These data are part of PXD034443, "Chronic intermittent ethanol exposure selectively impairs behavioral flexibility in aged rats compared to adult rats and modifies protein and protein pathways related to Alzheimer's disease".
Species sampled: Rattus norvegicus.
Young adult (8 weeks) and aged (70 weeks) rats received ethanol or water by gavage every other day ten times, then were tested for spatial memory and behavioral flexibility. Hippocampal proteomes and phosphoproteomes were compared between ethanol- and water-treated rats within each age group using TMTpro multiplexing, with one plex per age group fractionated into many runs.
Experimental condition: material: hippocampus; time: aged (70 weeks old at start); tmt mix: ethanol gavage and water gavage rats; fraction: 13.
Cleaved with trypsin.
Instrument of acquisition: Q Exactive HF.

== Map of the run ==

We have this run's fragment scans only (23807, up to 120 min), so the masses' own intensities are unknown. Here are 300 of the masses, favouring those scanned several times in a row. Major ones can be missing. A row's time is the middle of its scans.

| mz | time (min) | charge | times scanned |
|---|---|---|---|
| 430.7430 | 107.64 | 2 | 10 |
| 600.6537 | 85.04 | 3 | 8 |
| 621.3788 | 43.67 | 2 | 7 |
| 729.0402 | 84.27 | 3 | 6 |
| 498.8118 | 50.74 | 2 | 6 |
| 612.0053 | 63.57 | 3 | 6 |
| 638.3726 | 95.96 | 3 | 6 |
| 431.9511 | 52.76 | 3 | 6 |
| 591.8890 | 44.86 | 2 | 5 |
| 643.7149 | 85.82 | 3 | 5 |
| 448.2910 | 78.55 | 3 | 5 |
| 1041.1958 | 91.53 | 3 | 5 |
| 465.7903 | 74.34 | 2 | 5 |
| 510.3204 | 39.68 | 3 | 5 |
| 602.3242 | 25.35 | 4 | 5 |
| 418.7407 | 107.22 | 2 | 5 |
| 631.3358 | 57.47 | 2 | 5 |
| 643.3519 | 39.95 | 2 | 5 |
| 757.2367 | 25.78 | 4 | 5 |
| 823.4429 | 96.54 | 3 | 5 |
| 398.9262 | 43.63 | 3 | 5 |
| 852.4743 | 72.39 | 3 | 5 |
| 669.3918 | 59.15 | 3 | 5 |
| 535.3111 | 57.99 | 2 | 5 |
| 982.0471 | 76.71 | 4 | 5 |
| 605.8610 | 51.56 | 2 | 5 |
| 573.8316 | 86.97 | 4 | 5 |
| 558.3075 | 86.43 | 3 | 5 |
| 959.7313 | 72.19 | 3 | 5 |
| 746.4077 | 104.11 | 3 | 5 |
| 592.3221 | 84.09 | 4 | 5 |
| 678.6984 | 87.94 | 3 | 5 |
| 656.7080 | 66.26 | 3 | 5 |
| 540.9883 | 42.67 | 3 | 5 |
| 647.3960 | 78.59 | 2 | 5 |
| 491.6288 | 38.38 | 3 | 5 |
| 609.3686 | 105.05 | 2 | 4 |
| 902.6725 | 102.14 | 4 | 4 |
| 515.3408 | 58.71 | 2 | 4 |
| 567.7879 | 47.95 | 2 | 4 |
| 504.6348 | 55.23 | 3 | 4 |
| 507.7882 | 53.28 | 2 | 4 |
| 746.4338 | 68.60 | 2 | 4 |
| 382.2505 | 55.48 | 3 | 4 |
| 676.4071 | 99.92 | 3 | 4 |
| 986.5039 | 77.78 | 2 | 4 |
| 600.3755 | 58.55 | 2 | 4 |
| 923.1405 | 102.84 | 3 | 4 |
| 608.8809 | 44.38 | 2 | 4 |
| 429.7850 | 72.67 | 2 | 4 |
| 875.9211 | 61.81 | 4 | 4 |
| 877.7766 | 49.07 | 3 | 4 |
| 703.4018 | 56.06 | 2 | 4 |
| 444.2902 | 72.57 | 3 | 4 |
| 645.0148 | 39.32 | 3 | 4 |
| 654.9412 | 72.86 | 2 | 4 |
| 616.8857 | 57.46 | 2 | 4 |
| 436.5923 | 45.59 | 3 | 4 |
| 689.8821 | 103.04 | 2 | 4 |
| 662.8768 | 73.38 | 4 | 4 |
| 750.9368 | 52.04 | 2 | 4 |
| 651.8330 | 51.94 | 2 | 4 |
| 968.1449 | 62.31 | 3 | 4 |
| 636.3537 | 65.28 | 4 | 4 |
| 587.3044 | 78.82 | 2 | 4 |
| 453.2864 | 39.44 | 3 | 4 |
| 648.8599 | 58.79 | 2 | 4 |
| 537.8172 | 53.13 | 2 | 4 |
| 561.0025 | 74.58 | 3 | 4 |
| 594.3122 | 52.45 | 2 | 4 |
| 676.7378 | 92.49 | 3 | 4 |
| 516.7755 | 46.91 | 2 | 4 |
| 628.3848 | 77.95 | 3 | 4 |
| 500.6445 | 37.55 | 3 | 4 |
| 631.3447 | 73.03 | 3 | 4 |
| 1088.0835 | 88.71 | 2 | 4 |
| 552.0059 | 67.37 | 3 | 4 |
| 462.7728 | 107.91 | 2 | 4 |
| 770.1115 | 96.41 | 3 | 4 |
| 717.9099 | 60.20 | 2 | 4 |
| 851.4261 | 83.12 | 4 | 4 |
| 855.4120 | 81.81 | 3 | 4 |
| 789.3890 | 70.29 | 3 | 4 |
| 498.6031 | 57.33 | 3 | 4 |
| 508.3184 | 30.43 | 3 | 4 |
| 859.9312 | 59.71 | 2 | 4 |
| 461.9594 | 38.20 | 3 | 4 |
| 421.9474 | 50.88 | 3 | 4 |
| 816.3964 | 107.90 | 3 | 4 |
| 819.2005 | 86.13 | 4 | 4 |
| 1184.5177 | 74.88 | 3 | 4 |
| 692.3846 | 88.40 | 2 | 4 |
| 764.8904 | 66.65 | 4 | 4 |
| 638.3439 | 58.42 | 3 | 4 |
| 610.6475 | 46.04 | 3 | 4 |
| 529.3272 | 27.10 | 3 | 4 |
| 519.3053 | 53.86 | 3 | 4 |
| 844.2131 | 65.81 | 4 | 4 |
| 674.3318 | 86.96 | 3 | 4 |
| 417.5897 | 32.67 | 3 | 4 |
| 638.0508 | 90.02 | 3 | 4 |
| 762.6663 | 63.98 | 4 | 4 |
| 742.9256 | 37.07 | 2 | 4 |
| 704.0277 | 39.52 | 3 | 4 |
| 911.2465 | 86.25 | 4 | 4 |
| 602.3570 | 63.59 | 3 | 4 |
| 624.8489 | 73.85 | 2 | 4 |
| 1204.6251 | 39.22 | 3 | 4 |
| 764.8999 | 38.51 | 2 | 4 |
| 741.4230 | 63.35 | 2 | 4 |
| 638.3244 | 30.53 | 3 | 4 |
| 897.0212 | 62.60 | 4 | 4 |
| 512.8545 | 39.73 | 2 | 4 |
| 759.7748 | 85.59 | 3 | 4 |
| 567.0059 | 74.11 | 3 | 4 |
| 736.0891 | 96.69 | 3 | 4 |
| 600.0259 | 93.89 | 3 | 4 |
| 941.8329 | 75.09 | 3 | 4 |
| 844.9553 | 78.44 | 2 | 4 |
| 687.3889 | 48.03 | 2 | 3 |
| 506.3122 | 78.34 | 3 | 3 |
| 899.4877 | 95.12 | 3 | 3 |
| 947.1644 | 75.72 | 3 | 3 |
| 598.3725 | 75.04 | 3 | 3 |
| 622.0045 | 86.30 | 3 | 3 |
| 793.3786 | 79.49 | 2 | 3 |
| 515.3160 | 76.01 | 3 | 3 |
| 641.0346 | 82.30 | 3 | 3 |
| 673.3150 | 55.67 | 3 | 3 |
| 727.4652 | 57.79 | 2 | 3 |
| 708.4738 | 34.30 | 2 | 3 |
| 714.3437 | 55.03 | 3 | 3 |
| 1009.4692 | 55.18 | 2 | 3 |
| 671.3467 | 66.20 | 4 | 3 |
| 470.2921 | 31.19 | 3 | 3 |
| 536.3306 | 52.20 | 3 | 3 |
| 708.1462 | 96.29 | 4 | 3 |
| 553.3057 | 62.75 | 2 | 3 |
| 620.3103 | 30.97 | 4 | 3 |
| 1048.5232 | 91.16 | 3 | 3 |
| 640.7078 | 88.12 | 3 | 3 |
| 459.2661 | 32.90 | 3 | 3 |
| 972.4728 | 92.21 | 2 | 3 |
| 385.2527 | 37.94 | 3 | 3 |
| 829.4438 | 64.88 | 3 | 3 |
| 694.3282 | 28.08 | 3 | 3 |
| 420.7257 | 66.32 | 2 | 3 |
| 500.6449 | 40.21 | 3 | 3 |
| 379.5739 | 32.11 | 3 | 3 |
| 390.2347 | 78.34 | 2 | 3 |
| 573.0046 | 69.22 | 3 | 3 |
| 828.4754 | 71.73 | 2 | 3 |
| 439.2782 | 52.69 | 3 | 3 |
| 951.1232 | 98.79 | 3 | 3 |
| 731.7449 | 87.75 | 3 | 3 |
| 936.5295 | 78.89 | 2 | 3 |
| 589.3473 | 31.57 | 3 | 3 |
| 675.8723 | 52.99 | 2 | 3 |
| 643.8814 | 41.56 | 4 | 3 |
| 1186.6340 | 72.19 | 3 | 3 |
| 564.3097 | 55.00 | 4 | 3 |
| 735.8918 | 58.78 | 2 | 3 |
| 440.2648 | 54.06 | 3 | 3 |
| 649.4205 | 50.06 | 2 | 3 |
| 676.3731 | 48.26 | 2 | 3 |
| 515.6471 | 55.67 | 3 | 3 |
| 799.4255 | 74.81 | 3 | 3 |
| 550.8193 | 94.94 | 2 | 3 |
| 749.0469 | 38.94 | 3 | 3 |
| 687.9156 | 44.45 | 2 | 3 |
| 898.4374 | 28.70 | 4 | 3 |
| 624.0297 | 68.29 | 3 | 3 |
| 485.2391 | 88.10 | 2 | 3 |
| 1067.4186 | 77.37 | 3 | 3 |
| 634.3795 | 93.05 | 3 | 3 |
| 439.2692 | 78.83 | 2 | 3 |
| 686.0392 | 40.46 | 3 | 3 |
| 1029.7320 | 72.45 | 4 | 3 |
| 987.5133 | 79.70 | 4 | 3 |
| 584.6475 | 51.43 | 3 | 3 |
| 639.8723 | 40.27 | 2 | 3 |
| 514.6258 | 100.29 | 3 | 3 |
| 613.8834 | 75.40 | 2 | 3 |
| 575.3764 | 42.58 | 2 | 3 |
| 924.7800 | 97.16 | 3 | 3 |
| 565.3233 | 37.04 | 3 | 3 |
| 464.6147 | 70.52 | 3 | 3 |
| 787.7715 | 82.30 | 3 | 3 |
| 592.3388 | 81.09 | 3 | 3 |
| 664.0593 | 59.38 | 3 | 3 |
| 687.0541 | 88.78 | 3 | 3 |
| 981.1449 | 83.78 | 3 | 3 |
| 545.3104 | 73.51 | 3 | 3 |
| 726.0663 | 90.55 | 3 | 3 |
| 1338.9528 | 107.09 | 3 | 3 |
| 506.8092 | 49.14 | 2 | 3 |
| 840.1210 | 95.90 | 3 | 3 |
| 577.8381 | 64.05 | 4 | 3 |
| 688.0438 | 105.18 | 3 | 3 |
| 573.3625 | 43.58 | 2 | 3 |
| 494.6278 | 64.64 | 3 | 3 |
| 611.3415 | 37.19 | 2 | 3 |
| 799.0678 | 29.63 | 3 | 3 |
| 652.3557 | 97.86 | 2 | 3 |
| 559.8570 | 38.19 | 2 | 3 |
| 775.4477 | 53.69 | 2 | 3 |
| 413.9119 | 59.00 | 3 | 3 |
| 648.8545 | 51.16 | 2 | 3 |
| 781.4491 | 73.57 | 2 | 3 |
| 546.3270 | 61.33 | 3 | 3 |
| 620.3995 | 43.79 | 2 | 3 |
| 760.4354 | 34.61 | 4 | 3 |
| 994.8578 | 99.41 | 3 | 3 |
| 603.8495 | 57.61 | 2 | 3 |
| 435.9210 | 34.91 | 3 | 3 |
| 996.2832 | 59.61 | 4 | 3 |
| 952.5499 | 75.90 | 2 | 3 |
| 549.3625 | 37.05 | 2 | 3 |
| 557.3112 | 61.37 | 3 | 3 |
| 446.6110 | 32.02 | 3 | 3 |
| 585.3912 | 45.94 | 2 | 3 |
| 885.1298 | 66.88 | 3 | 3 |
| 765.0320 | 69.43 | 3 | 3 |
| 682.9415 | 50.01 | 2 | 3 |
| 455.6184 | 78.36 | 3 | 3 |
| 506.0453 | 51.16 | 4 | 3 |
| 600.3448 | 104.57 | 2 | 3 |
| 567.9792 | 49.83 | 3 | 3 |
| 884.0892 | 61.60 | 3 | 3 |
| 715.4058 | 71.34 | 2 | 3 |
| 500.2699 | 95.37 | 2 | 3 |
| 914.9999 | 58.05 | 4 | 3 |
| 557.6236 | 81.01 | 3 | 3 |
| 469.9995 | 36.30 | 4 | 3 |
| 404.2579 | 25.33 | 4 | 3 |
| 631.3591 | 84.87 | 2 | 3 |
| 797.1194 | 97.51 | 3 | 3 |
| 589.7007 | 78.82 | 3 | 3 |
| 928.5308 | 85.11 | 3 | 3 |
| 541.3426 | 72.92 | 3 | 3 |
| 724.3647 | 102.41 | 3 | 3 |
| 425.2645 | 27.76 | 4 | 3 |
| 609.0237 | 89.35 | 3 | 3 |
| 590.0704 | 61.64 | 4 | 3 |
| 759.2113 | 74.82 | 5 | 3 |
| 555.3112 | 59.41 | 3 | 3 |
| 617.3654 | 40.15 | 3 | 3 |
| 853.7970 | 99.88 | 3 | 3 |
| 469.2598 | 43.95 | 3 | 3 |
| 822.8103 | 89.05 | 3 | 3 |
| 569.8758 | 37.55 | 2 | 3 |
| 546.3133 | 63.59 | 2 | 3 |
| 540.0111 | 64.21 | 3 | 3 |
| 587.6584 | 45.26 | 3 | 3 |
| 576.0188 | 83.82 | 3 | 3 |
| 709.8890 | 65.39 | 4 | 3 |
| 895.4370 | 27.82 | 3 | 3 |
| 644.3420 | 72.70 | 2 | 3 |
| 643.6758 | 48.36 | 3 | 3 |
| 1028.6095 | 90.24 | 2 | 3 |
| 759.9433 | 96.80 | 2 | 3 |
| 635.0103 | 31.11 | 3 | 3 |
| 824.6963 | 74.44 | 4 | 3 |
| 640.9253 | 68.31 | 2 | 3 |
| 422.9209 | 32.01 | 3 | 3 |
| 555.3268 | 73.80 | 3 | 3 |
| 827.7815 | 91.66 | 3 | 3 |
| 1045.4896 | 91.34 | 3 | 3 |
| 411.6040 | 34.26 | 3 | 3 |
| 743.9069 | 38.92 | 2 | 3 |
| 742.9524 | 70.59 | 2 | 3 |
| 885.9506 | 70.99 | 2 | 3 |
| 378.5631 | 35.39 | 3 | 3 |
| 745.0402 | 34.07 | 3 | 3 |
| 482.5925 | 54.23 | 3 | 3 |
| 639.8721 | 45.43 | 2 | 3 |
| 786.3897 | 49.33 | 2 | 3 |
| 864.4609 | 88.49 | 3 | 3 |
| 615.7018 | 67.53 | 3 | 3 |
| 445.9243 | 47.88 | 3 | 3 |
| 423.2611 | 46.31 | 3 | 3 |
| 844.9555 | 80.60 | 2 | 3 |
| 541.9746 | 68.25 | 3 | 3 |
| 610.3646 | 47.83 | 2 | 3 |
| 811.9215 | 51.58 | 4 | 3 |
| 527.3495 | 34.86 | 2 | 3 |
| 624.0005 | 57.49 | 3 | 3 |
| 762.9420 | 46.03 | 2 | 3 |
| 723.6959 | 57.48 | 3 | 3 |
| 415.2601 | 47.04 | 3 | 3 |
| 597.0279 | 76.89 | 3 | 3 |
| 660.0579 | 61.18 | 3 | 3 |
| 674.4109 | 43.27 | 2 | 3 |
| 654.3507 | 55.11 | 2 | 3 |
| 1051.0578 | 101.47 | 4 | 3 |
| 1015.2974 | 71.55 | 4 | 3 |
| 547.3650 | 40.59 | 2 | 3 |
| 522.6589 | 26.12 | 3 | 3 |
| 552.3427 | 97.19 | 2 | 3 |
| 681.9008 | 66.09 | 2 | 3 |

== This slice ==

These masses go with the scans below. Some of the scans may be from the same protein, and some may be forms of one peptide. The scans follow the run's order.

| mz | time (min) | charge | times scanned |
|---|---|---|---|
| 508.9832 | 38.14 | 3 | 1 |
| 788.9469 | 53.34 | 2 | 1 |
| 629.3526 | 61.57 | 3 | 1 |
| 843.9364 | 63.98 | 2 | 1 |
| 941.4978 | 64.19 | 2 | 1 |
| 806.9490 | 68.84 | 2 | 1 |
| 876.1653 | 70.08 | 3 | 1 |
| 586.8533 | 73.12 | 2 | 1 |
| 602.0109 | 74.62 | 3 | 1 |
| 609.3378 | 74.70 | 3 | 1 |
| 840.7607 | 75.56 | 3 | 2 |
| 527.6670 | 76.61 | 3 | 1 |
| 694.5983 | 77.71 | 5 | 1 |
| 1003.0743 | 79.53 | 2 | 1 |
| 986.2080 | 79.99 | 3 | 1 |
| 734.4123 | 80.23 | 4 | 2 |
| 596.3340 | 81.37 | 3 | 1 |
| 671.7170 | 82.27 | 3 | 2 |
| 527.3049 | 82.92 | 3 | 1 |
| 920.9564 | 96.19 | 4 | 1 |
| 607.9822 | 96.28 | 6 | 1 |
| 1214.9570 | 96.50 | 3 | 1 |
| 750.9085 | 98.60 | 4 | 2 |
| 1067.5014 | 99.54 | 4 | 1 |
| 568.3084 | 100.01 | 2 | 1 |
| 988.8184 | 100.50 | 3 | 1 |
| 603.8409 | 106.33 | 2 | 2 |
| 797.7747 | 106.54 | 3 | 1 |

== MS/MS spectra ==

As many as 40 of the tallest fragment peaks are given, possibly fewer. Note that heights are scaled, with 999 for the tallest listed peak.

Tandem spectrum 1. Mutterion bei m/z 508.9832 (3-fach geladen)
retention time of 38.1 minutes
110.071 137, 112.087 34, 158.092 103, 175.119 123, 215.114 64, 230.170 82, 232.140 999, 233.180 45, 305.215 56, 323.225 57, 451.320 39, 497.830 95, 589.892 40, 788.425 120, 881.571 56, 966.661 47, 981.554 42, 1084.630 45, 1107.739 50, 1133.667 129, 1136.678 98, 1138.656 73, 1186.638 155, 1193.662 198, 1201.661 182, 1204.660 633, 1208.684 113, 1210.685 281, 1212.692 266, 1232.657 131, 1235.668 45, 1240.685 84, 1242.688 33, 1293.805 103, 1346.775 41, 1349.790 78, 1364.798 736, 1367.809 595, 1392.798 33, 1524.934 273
Candidates, best first:
1. [+304.2071]-K[+304.2071]GSLLADGR	0.99
Source protein: Ceruloplasmin (Cp, P13635)
Marked peaks: y2 232.140, parent 1524.934, y1 175.119, y8 788.425, y1-NH3 158.092, b7 1293.805, b4²⁺ 497.830, y2-NH3 215.114, tag ion 305.215, b3 881.571, b5 1107.739, b6²⁺ 589.892, R-NH3 immonium 112.087

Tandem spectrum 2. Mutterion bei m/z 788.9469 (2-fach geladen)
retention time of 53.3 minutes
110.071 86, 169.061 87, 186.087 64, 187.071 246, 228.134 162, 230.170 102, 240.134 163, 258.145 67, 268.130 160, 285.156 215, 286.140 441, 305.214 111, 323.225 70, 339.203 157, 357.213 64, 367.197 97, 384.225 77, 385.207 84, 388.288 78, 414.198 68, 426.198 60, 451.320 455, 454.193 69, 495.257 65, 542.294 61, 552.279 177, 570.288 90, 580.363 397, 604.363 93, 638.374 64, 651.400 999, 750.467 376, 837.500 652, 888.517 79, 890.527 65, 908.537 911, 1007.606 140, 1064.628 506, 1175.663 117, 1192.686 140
Candidates, best first:
1. EGVVQGVASVAEK[+304.2071]	0.99
Source protein: Beta-synuclein (Sncb, Q63754)
Marked peaks: y3 651.400, y6 908.537, y5 837.500, y8 1064.628, y1 451.320, b3 286.140, y2 580.363, y4 750.467, b2 187.071, int VQG 285.156, b6-H2O 552.279, int VQ 228.134, b3-H2O 268.130, y7 1007.606, y9 1192.686, y9-NH3 1175.663, tag ion 305.214, b4-H2O 367.197, b6 570.288, b2-H2O 169.061, b4 385.207, int GVVQ 384.225, a3 258.145, y6-H2O 890.527, b5-H2O 495.257, int QG 186.087, a4 357.213, a6 542.294

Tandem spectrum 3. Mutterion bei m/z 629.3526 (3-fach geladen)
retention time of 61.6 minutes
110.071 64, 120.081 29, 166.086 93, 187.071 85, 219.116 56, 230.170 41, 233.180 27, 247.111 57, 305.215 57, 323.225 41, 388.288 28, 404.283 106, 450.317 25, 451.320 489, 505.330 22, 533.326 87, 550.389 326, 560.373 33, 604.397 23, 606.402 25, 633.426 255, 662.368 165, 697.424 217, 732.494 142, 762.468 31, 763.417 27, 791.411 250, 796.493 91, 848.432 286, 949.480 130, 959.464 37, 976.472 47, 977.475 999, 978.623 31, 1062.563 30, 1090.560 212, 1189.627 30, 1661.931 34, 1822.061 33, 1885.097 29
Candidates, best first:
1. [+304.2071]-VEEEGEIVM[+15.9949]VK[+304.2071]	0.99
Source protein: Rap guanine nucleotide exchange factor 2 (Rapgef2, F1M386)
Marked peaks: b6 977.475, y1 451.320, y2 550.389, b5 848.432, y3-CH4SO 633.426, b4 791.411, y3 697.424, b7 1090.560, b3 662.368, y4-CH4SO 732.494, a6 949.480, b1 404.283, y4 796.493, b2 533.326, int EG 187.071, tag ion 305.215, int VM[+15.9949] 247.111, int VM[+15.9949]-CO 219.116, b6-H2O 959.464, b8 1189.627, a7 1062.563, a4 763.417, a2 505.330

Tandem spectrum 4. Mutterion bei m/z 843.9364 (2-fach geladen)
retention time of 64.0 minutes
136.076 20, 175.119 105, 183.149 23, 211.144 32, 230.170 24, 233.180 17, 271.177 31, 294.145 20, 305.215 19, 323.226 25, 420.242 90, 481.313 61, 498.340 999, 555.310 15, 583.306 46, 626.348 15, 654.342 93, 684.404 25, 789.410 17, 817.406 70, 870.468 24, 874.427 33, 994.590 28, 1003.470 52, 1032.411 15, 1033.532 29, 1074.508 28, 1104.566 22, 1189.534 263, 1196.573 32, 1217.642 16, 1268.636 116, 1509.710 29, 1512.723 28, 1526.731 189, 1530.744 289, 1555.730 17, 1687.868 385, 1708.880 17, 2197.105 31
Candidates, best first:
1. [+304.2071]-DYAYGEADPLIR	0.99
Source protein: Tubulin tyrosine ligase like 12 (Ttll12, D4A1Q9)
Marked peaks: y4 498.340, b8 1189.534, y1 175.119, b3 654.342, b1 420.242, b4 817.406, y4-NH3 481.313, b6 1003.470, b2 583.306, b5 874.427, int PL 211.144, y2-NH3 271.177, y9 1033.532, b7 1074.508, y6 684.404, y8 870.468, int PL-CO 183.149, y10 1104.566, Y immonium 136.076, tag ion 305.215, a4 789.410, a3 626.348, a2 555.310

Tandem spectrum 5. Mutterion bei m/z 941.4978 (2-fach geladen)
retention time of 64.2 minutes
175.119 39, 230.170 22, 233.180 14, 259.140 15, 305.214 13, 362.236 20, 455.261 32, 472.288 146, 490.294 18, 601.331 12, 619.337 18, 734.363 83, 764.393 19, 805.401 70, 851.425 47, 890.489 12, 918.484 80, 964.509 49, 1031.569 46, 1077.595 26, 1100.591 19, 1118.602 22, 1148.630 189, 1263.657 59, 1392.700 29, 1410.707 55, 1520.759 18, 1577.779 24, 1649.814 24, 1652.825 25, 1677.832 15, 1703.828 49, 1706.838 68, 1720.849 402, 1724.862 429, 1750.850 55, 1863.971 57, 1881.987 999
Candidates, best first:
1. [+304.2071]-GQEDAILSYEPVTR	0.99
Source protein: Disks large homolog 3 (Dlg3, Q62936)
Marked peaks: parent 1881.987, y10 1148.630, y4 472.288, b4 734.363, b6 918.484, b5 805.401, y11 1263.657, b10 1410.707, y8 964.509, y7 851.425, b7 1031.569, y1 175.119, y4-NH3 455.261, y12 1392.700, y9 1077.595, b8 1118.602, b1 362.236, y6 764.393, b8-H2O 1100.591, b2 490.294, b3 619.337, y13 1520.759, y2-NH3 259.140, tag ion 305.214, a6 890.489, y5 601.331

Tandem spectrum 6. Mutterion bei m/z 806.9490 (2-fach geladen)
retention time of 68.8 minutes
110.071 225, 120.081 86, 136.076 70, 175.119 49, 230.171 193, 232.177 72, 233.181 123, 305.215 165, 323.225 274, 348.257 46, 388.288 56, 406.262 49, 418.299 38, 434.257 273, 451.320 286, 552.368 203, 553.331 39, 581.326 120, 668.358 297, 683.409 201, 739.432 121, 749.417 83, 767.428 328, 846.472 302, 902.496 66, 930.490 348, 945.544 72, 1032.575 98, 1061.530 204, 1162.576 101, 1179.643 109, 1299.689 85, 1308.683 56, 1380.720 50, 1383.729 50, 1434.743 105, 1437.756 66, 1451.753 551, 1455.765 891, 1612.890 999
Candidates, best first:
1. [+304.2071]-EFSVYMTK[+304.2071]	0.99
Source protein: Aspartate aminotransferase, mitochondrial (Got2, P00507)
Marked peaks: parent 1612.890, b5 930.490, b4 767.428, y4 846.472, b3 668.358, y1 451.320, b1 434.257, b6 1061.530, y2 552.368, y3 683.409, tag ion 305.215, a4 739.432, b2 581.326, y7 1179.643, b7 1162.576, y6 1032.575, F immonium 120.081, b4-H2O 749.417, y5 945.544, Y immonium 136.076, a5 902.496, a1 406.262, a2 553.331

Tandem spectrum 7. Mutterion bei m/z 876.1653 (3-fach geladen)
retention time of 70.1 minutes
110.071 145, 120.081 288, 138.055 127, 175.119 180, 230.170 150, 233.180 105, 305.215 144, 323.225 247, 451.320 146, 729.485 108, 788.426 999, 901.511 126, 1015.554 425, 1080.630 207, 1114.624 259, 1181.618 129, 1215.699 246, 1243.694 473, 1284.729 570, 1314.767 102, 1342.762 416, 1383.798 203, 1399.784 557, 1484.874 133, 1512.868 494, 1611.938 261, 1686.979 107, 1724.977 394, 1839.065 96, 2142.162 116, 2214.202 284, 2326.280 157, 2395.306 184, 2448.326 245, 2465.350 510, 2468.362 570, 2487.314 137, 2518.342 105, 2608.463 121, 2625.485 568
Candidates, best first:
1. [+304.2071]-DK[+304.2071]NNYVGLVNIPTASVTGR	0.99
Source protein: RAS protein activator like 2 (Rasal2, A0A8I6ABU3)
Marked peaks: y8 788.426, y13 1284.729, b7 1399.784, b8 1512.868, b5 1243.694, y10 1015.554, b6 1342.762, b9 1611.938, y11 1114.624, a5 1215.699, b4 1080.630, y14 1383.798, y1 175.119, tag ion 305.215, a8 1484.874, y9 901.511, a6 1314.767, b11 1839.065

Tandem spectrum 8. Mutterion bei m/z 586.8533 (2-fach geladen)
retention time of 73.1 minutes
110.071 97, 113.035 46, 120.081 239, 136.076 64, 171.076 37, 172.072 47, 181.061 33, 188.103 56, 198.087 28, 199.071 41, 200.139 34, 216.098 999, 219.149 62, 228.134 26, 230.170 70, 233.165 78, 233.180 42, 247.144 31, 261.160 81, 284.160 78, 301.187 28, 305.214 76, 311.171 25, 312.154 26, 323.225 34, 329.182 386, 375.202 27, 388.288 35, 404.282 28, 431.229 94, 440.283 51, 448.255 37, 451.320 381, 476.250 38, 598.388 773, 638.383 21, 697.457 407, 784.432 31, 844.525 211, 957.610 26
Candidates, best first:
1. TNLFVFK[+304.2071]	0.95
Source protein: Rap guanine nucleotide exchange factor 2 (Rapgef2, F1M386)
Marked peaks: b2 216.098, y2 598.388, y3 697.457, b3 329.182, y1 451.320, F immonium 120.081, y4 844.525, int LF 261.160, int LF-CO 233.165, tag ion 305.214, int FV-CO 219.149, a2 188.103, b2-NH3 199.071, b4 476.250, a4 448.255, int NL-CO 200.139, int FV 247.144, a3 301.187, b2-H2O 198.087, int NLF 375.202, int NL 228.134, b3-NH3 312.154, y5 957.610, b3-H2O 311.171

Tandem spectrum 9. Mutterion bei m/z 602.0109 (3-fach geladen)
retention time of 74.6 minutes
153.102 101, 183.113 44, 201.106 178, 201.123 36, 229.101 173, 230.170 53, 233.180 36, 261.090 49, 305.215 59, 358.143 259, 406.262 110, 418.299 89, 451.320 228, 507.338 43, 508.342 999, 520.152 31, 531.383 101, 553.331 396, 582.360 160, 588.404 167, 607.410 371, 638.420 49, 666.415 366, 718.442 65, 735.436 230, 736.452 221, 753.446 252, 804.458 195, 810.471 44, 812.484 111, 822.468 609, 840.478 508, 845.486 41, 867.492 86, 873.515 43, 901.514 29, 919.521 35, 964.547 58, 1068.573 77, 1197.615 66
Candidates, best first:
1. [+304.2071]-TFLSSPMEVGK[+304.2071]	0.99
Source protein: Rap guanine nucleotide exchange factor 2 (Rapgef2, F1M386)
Marked peaks: y2 508.342, b5-H2O 822.468, b5 840.478, b2 553.331, y3 607.410, b3 666.415, int PME 358.143, b4 753.446, b4-H2O 735.436, y1 451.320, y4 736.452, int PM-CO 201.106, int PM 229.101, a5 812.484, b1 406.262, y5 867.492, b7 1068.573, b8 1197.615, y4-H2O 718.442, tag ion 305.215, y6 964.547, a3 638.420, int ME 261.090, int LS-H2O 183.113, int LS 201.123, b6-H2O 919.521

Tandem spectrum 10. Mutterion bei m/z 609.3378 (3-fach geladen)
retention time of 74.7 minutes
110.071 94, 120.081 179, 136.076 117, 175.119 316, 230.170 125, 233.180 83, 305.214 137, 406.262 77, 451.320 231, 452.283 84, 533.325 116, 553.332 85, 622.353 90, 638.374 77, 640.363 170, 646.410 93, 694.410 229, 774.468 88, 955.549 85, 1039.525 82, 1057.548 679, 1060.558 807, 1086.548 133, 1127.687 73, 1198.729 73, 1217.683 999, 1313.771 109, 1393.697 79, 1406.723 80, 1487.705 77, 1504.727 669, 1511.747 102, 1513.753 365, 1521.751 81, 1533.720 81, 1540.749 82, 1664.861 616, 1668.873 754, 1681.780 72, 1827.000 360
Candidates, best first: unknown

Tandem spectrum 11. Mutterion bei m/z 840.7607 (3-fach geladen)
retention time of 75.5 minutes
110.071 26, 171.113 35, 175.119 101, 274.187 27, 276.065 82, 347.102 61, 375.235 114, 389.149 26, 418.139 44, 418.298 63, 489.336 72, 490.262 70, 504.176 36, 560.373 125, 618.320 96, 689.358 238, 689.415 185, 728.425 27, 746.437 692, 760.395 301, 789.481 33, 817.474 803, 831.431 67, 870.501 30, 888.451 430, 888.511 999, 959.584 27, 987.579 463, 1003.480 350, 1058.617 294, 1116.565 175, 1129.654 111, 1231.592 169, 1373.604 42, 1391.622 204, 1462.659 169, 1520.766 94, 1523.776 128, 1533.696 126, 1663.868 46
Candidates, best first:
1. [+304.2071]-LAAEGAAVAAC[+57.0215]DLDGAAAQDTVR	0.99
Source protein: (3R)-3-hydroxyacyl-CoA dehydrogenase (Hsd17b8, Q6MGB5)
Marked peaks: b7 888.511, b6 817.474, b5 746.437, b8 987.579, y9 888.451, y10 1003.480, y7 760.395, b9 1058.617, y6 689.358, y13 1391.622, b4 689.415, y11 1116.565, y14 1462.659, y12 1231.592, y15 1533.696, b3 560.373, y3 375.235, b10 1129.654, y1 175.119, y5 618.320, int C[+57.0215]D 276.065, b2 489.336, y4 490.262, y8 831.431, b1 418.298, int AC[+57.0215]D 347.102, int AAC[+57.0215]D 418.139, y13-H2O 1373.604, int C[+57.0215]DLD 504.176, int AV 171.113, a6 789.481, b7-H2O 870.501, a8 959.584, b5-H2O 728.425, y2 274.187, int C[+57.0215]DL 389.149

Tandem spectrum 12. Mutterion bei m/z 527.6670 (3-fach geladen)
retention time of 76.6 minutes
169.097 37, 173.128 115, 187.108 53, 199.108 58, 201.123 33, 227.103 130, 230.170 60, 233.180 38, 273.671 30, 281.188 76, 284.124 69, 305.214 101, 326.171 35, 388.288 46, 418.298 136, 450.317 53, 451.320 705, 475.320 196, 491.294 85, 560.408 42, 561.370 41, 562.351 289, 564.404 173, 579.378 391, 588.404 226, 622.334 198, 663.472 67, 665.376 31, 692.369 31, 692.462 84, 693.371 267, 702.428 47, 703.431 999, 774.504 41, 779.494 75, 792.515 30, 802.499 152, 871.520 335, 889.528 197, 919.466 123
Candidates, best first:
1. [+304.2071]-LGLDVSLQK[+304.2071]	0.99
Source protein: Glutamate receptor ionotropic, delta-1 (Grid1, Q62640)
Marked peaks: b4 703.431, y1 451.320, y2 579.378, b6-H2O 871.520, y2-NH3 562.351, b3 588.404, b6 889.528, b2 475.320, b5 802.499, b1 418.298, int SL-CO 173.128, tag ion 305.214, y3 692.462, y4 779.494, int VS 187.108, a3 560.408, y2-H2O 561.370, a5 774.504, int VS-H2O 169.097, int SL 201.123

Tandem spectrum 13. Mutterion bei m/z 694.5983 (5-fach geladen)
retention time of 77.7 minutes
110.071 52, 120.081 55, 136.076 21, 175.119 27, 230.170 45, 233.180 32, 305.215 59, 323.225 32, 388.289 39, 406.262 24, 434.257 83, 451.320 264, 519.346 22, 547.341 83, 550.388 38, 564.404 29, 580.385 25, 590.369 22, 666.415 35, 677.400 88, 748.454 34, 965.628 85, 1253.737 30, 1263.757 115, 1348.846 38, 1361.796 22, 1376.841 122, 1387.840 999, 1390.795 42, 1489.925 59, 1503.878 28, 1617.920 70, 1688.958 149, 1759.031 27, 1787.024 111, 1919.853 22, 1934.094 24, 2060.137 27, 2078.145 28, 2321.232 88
Candidates, best first:
1. [+304.2071]-TK[+304.2071]EQASHLGGAVFSGAGN[+0.9840]IAAATGLVK[+304.2071]	0.85
Source protein: Beta-synuclein (Sncb, Q63754)
Marked peaks: y1 451.320, b11 1688.958, b10 1617.920, tag ion 305.215, F immonium 120.081, H immonium 110.071, b7 1390.795, y2 550.388, b6 1253.737, b8 1503.878, b1 406.262

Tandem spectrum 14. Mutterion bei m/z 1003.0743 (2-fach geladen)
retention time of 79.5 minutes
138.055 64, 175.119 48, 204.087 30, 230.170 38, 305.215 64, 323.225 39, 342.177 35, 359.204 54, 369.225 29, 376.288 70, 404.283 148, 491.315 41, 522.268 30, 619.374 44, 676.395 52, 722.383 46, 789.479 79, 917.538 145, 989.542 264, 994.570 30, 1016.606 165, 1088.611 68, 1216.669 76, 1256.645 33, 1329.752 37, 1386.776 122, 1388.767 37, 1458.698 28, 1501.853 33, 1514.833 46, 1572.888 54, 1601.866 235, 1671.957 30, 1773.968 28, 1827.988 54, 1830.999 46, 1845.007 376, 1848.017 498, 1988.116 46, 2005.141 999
Candidates, best first:
1. [+304.2071]-VSQGLQVPAVSLYPSR	0.99
Source protein: Rap guanine nucleotide exchange factor 2 (Rapgef2, F1M386)
Marked peaks: parent 2005.141, y9 989.542, y15 1601.866, b7 1016.606, b1 404.283, b6 917.538, y13 1386.776, b5 789.479, y11 1216.669, a1 376.288, y10 1088.611, tag ion 305.215, y3 359.204, b4 676.395, y1 175.119, y6 722.383, y14 1514.833, b3 619.374, b2 491.315, y12 1329.752, y3-NH3 342.177, y4 522.268

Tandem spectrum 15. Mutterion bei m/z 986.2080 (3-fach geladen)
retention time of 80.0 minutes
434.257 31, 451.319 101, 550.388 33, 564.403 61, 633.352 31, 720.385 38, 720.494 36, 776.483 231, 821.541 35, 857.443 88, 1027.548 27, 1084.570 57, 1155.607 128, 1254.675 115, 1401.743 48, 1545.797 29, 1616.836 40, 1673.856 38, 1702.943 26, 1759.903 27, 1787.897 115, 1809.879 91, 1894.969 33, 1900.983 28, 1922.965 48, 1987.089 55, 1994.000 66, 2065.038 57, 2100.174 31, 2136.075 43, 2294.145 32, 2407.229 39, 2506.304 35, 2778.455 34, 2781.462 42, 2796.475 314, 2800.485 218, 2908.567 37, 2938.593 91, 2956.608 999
Candidates, best first: no peptide assigned

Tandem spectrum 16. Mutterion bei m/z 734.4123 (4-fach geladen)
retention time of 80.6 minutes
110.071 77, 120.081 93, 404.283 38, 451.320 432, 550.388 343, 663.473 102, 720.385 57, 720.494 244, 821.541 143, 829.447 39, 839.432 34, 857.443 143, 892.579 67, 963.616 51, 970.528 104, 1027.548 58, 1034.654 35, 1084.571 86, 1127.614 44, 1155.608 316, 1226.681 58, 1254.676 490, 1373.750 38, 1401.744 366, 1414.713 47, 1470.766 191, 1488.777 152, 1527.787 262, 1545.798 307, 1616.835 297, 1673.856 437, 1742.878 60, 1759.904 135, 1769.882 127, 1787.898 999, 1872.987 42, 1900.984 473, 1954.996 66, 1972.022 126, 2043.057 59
Candidates, best first:
1. [+304.2071]-EQASHLGGAVFSGAGNIAAATGLVK[+304.2071]	0.99
Source protein: Beta-synuclein (Sncb, Q63754)
Marked peaks: b16 1787.898, b10 1254.676, b17 1900.984, b15 1673.856, y1 451.320, b11 1401.744, y2 550.388, b9 1155.608, b13 1545.798, b14 1616.835, b13-H2O 1527.787, y4 720.494, b12-H2O 1470.766, b12 1488.777, b5 857.443, y5 821.541, a16 1759.904, b16-H2O 1769.882, b18 1972.022, b6 970.528, y3 663.473, F immonium 120.081, b8 1084.571, H immonium 110.071, y6 892.579, b18-NH3 1954.996, b19 2043.057, a10 1226.681, b7 1027.548, b4 720.385, y7 963.616, a9 1127.614, a17 1872.987, a5 829.447, a11 1373.750, y8 1034.654, b5-H2O 839.432

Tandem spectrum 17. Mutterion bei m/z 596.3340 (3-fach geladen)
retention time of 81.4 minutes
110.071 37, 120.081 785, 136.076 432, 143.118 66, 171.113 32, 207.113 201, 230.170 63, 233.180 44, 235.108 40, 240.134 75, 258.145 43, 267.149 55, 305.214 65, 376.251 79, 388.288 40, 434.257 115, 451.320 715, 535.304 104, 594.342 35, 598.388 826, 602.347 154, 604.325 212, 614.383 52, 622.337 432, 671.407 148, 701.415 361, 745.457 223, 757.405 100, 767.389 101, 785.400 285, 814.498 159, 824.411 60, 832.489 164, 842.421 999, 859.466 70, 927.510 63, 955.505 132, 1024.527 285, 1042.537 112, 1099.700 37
Candidates, best first:
1. [+304.2071]-ETSYGLSFFK[+304.2071]	0.99
Source protein: Sorting and assembly machinery component 50 homolog (Samm50, Q6AXV4)
Marked peaks: b5 842.421, y2 598.388, F immonium 120.081, y1 451.320, Y immonium 136.076, b3 622.337, b7-H2O 1024.527, b4 785.400, y3 745.457, b3-H2O 604.325, int SF-CO 207.113, y4 832.489, b6 955.505, b1 434.257, b7 1042.537, b2 535.304, b4-H2O 767.389, a4 757.405, int GLS-H2O 240.134, int GL-CO 143.118, tag ion 305.214, a6 927.510, b5-H2O 824.411, int GLS 258.145, int SF 235.108, a3 594.342, int GL 171.113

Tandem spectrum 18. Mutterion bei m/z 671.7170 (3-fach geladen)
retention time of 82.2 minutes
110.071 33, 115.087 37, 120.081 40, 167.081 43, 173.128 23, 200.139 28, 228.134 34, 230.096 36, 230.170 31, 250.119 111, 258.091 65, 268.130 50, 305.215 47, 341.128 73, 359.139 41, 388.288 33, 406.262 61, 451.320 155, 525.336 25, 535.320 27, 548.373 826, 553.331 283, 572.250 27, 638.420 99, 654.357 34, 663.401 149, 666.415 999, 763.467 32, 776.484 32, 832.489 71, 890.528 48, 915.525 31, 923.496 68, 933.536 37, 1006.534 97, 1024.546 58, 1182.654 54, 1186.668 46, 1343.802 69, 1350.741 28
Candidates, best first:
1. [+304.2071]-TFLPC[+57.0215]TVNLDPK[+304.2071]	0.99
Source protein: Kinase D-interacting substrate of 220 kDa (Kidins220, Q9EQG6)
Marked peaks: b3 666.415, y2 548.373, b2 553.331, y1 451.320, y3 663.401, a3 638.420, b6-H2O 1006.534, int PC[+57.0215]T-H2O 341.128, b5 923.496, int PC[+57.0215] 258.091, b1 406.262, b6 1024.546, y5 890.528, tag ion 305.215, int PC[+57.0215]T 359.139, F immonium 120.081, int PC[+57.0215]-CO 230.096, int NL 228.134, b4 763.467, y4 776.484, int NL-CO 200.139, b9 1350.741, int PC[+57.0215]TVN 572.250, b2-H2O 535.320, a2 525.336

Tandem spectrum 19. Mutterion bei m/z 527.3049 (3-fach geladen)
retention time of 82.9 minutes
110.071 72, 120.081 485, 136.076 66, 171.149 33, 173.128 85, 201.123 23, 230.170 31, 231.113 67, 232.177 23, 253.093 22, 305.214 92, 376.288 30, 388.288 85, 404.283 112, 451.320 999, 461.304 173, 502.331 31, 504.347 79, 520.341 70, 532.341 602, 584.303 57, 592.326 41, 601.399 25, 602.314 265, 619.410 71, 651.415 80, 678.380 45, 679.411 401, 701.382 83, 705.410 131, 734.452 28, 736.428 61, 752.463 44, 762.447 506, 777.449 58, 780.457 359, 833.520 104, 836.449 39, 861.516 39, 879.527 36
Candidates, best first:
1. [+304.2071]-VGAFTVVC[+47.9847]K[+304.2071]	0.90
Source protein: Aspartate aminotransferase, mitochondrial (Got2, P00507)
Marked peaks: y1 451.320, b3 532.341, b5-H2O 762.447, F immonium 120.081, b4 679.411, b5 780.457, y2 602.314, b2 461.304, b1 404.283, tag ion 305.214, int TV-CO 173.128, y3 701.382, a4 651.415, a3 504.347, y2-H2O 584.303, a5 752.463, b6-H2O 861.516, b6 879.527, a1 376.288, int TV 201.123

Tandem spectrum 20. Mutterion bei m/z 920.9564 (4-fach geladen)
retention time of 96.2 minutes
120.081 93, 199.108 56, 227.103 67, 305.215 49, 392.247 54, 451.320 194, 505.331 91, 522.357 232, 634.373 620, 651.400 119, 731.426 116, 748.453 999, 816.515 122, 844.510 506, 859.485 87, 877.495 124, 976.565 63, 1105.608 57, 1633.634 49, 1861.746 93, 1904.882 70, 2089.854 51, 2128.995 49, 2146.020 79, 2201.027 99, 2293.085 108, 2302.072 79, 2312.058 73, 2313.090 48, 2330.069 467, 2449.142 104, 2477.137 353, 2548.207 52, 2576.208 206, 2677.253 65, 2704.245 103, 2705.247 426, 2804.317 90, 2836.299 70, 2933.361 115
Candidates, best first:
1. [+304.2071]-SLEPLPSSGTDFGALGEEAEFVEVEPEAK[+304.2071] plus a calcium ion in place of two protons (+37.947 Da), site not determined	0.90
Source protein: Sorting and assembly machinery component 50 homolog (Samm50, Q6AXV4)
Marked peaks: y4 748.453, b3 634.373, b5 844.510, b20 2330.069, b23 2705.247, b21 2477.137, y2 522.357, b22 2576.208, y1 451.320, y5 877.495, a5 816.515, y3 651.400, b4 731.426, b25 2933.361, y18 2293.085, a21 2449.142, b19 2201.027, F immonium 120.081, b2 505.331, b24 2804.317, y5-H2O 859.485, y17 2146.020, a20 2302.072, b20-H2O 2312.058, y14 1904.882, int EP 227.103, a23 2677.253, y6 976.565, y7 1105.608, int EP-CO 199.108, b1 392.247, a22 2548.207, y17-NH3 2128.995, tag ion 305.215

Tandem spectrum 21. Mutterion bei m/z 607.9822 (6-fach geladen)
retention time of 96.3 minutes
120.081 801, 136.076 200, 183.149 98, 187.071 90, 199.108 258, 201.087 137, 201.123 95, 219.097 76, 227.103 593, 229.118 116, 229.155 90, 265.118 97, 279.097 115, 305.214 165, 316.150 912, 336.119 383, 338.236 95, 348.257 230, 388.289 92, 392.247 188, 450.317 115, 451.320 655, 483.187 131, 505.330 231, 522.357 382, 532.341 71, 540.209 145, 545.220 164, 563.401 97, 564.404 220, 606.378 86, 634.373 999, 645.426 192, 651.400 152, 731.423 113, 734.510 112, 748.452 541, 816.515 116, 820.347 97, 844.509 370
Against scan 20, this peptide measures about 37.95 Da lighter. Recurring here: scan 20's b2, b3, b4, b5, y1, y2, y3 and y4.
Candidates, best first:
1. [+304.2071]-SLEPLPSSGTDFGALGEEAEFVEVEPEAK[+304.2071]	0.90
Source protein: Sorting and assembly machinery component 50 homolog (Samm50, Q6AXV4)
Marked peaks: b3 634.373, F immonium 120.081, y1 451.320, int EP 227.103, y4 748.452, y2 522.357, b5 844.509, int EP-CO 199.108, b2 505.330, b1 392.247, tag ion 305.214, int PSSGTD 545.220, y3 651.400, int EA 201.087, int VE 229.118, a5 816.515, b4 731.423, int VE-CO 201.123, int GE 187.071, a3 606.378

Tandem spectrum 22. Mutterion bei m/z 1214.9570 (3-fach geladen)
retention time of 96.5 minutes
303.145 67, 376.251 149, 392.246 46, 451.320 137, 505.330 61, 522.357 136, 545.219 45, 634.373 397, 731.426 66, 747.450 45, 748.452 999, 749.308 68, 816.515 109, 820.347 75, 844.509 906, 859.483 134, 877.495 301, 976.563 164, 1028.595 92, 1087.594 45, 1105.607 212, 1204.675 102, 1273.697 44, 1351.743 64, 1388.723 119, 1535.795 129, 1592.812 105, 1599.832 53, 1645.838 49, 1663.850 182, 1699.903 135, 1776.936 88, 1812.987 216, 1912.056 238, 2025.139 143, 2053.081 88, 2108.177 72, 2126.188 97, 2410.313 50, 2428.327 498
Same neutral mass as scan 21, in a different charge state and at about the same time. Recurring here: scan 21's b1, b2, b3, b4, b5, y1, y2 and y4.
Candidates, best first:
1. [+304.2071]-SLEPLPSSGTDFGALGEEAEFVEVEPEAK[+304.2071]	0.99
Source protein: Sorting and assembly machinery component 50 homolog (Samm50, Q6AXV4)
Marked peaks: y4 748.452, b5 844.509, b3 634.373, y5 877.495, y7 1105.607, b14 1663.850, y6 976.563, y1 451.320, y2 522.357, y5-H2O 859.483, b12 1535.795, b11 1388.723, a5 816.515, b13 1592.812, y8 1204.675, b7 1028.595, b15 1776.936, b4 731.426, y9 1351.743, b2 505.330, b14-H2O 1645.838, b1 392.246, y7-H2O 1087.594, int PSSGTD 545.219, b10 1273.697

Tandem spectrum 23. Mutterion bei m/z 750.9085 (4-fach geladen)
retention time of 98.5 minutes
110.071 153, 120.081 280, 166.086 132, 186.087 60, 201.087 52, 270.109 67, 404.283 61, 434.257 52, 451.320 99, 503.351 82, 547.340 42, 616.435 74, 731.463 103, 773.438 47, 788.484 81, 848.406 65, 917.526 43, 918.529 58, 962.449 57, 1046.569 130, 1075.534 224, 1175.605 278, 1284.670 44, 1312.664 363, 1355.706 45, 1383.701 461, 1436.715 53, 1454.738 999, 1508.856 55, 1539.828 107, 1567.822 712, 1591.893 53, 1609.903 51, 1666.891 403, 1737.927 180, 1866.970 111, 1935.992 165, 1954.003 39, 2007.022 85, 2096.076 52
Candidates, best first: none found

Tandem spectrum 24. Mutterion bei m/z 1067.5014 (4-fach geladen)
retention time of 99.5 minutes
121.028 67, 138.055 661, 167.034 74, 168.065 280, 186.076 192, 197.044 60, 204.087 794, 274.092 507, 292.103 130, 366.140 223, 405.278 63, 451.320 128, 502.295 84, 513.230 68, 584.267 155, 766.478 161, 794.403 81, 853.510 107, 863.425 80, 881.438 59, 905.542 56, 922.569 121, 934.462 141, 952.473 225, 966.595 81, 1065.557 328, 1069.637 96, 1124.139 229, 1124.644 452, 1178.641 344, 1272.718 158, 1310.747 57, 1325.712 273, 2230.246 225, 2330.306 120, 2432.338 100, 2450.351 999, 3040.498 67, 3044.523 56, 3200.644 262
Candidates, best first:
1. [+304.2071]-MTQESALIFPFLNK[+304.2071] carrying about 2020 Da of N-glycan of unsettled composition	0.90
Source protein: Cell adhesion molecule 3 (Cadm3, Q1WIM3)
Marked peaks: Y1 2450.351, oxonium HexNAc 204.087, oxonium HexNAc fragment 138.055, Y0²⁺ 13C 1124.644, b8 1178.641, b7 1065.557, oxonium HexNAc-2H2O 168.065, b9 1325.712, Y0²⁺ 1124.139, b6 952.473, oxonium HexHexNAc 366.140, oxonium HexNAc-H2O 186.076, b6-H2O 934.462, y1 451.320, y5 922.569, y6 1069.637, b4 794.403, b5-H2O 863.425, b5 881.438, y5-NH3 905.542

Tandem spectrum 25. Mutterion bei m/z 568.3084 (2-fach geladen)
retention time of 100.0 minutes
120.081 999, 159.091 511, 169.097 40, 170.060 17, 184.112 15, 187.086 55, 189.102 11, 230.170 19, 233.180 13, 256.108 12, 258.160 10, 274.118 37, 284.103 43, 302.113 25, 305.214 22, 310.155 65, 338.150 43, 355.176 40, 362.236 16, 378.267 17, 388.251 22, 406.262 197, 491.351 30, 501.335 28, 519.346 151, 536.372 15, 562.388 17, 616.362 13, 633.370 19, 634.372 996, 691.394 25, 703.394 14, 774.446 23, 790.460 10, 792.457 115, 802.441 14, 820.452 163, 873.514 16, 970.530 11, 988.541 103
Candidates, best first: unknown

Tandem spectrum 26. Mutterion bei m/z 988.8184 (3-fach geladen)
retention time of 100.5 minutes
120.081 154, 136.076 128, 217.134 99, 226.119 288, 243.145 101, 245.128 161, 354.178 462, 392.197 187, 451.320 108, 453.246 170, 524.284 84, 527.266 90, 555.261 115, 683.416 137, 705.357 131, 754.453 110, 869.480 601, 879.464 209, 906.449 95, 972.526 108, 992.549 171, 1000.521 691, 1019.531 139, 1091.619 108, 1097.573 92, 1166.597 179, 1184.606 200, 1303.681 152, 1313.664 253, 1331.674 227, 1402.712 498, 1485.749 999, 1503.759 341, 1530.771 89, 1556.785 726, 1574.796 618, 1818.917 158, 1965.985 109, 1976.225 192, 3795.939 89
Candidates, best first:
1. [+304.2071]-IQHADMPSFATAPFFYMPQQVAY	0.99
Source protein: Tubulin tyrosine ligase like 12 (Ttll12, D4A1Q9)
Marked peaks: b11-H2O 1485.749, b12-H2O 1556.785, b6 1000.521, b12 1574.796, b5 869.480, b10 1402.712, int PQQ 354.178, b11 1503.759, int PQ 226.119, b9-H2O 1313.664, b9 1331.674, b8 1184.606, int PFF 392.197, b8-H2O 1166.597, int PQQV 453.246, int PF 245.128, b14 1818.917, F immonium 120.081, a9 1303.681, b3 683.416, y6 705.357, Y immonium 136.076, int PFFY 555.261, b4 754.453, b15 1965.985, a6 972.526, int PF-CO 217.134, b7 1097.573, int PQQVA 524.284

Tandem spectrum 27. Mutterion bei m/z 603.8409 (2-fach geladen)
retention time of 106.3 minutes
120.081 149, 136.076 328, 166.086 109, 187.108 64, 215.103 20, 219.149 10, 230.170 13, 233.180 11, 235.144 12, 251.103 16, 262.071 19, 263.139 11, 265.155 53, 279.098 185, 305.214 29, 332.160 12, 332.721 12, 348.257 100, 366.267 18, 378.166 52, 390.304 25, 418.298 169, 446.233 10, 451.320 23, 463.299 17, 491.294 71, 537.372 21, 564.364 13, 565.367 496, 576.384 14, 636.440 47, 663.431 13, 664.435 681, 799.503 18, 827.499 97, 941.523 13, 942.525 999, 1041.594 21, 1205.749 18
Candidates, best first:
1. [+304.2071]-LFVYDVF	0.99
Source protein: Tubulin tyrosine ligase like 12 (Ttll12, D4A1Q9)
Marked peaks: b5 942.525, b3 664.435, b2 565.367, Y immonium 136.076, int YD 279.098, b1 418.298, F immonium 120.081, y1 166.086, b4 827.499, int DV-CO 187.108, y2 265.155, int VYD 378.166, a3 636.440, tag ion 305.214, a1 390.304, b6 1041.594, a2 537.372, int DV 215.103, a4 799.503, int YD-CO 251.103, int VY-CO 235.144, int VY 263.139

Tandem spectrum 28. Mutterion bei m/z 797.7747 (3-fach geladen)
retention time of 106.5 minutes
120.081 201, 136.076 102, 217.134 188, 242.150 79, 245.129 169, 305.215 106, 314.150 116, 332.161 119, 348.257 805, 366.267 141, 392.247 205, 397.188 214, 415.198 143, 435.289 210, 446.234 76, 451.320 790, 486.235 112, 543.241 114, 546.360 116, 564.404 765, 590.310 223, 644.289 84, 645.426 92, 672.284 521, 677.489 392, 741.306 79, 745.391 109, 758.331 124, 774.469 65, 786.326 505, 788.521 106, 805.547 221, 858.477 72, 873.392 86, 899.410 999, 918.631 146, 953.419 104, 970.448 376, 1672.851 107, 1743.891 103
Candidates, best first: no confident match

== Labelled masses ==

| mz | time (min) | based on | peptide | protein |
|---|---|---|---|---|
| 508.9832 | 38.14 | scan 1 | [+304.2071]-K[+304.2071]GSLLADGR | Cp |
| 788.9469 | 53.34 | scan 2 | EGVVQGVASVAEK[+304.2071] | Sncb |
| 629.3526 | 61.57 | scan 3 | [+304.2071]-VEEEGEIVM[+15.9949]VK[+304.2071] | Rapgef2 |
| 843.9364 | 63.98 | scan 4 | [+304.2071]-DYAYGEADPLIR | Ttll12 |
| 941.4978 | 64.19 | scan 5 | [+304.2071]-GQEDAILSYEPVTR | Dlg3 |
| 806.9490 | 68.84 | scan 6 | [+304.2071]-EFSVYMTK[+304.2071] | Got2 |
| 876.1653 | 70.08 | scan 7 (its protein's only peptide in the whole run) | [+304.2071]-DK[+304.2071]NNYVGLVNIPTASVTGR | Rasal2 (rests on one peptide) |
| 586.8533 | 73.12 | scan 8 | TNLFVFK[+304.2071] | Rapgef2 |
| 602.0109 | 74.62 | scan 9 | [+304.2071]-TFLSSPMEVGK[+304.2071] | Rapgef2 |
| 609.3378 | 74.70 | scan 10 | unlabelled | - |
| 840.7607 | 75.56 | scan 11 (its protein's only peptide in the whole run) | [+304.2071]-LAAEGAAVAAC[+57.0215]DLDGAAAQDTVR | Hsd17b8 (rests on one peptide) |
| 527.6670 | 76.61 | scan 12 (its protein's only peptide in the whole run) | [+304.2071]-LGLDVSLQK[+304.2071] | Grid1 (rests on one peptide) |
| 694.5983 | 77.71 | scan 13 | [+304.2071]-TK[+304.2071]EQASHLGGAVFSGAGN[+0.9840]IAAATGLVK[+304.2071] | Sncb |
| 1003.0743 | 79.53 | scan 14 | [+304.2071]-VSQGLQVPAVSLYPSR | Rapgef2 |
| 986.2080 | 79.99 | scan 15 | unlabelled | - |
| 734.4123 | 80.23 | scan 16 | [+304.2071]-EQASHLGGAVFSGAGNIAAATGLVK[+304.2071] | Sncb |
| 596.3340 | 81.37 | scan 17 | [+304.2071]-ETSYGLSFFK[+304.2071] | Samm50 |
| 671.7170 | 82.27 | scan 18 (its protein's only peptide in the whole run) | [+304.2071]-TFLPC[+57.0215]TVNLDPK[+304.2071] | Kidins220 (rests on one peptide) |
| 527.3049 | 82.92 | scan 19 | [+304.2071]-VGAFTVVC[+47.9847]K[+304.2071] | Got2 |
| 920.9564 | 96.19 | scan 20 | [+304.2071]-SLEPLPSSGTDFGALGEEAEFVEVEPEAK[+304.2071] and a calcium ion in place of two protons (+37.947 Da), position not fixed by the fragments | Samm50 |
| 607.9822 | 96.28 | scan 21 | [+304.2071]-SLEPLPSSGTDFGALGEEAEFVEVEPEAK[+304.2071] | Samm50 |
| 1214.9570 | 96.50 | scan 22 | [+304.2071]-SLEPLPSSGTDFGALGEEAEFVEVEPEAK[+304.2071] | Samm50 |
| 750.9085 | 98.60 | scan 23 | unlabelled | - |
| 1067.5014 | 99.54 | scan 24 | [+304.2071]-MTQESALIFPFLNK[+304.2071] carrying about 2020 Da of N-glycan of unsettled composition | Cadm3 |
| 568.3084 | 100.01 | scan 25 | unlabelled | - |
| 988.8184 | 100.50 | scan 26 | [+304.2071]-IQHADMPSFATAPFFYMPQQVAY | Ttll12 |
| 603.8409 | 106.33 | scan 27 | [+304.2071]-LFVYDVF | Ttll12 |
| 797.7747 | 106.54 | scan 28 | unlabelled | - |

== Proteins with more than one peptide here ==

- Scans 2, 13 and 16: 3 peptides of Beta-synuclein (Sncb, Q63754). These scans cover residues 46-85 of its 137 residues.
- Scans 3, 8, 9 and 14: 4 peptides of Rap guanine nucleotide exchange factor 2 (Rapgef2, F1M386). These scans cover residues 245-255, 304-314, 465-471 and 1049-1064 of its 1496 residues.
- Scans 4, 26 and 27: 3 peptides of Tubulin tyrosine ligase like 12 (Ttll12, D4A1Q9). These scans cover residues 245-267, 285-296 and 529-535 of its 688 residues.
- Scans 6 and 19: 2 peptides of Aspartate aminotransferase, mitochondrial (Got2, P00507). These scans cover residues 288-296 and 397-404 of its 430 residues.
- Scans 17, 20, 21 and 22: 2 peptides of Sorting and assembly machinery component 50 homolog (Samm50, Q6AXV4). These scans cover residues 8-36 and 169-178 of its 469 residues.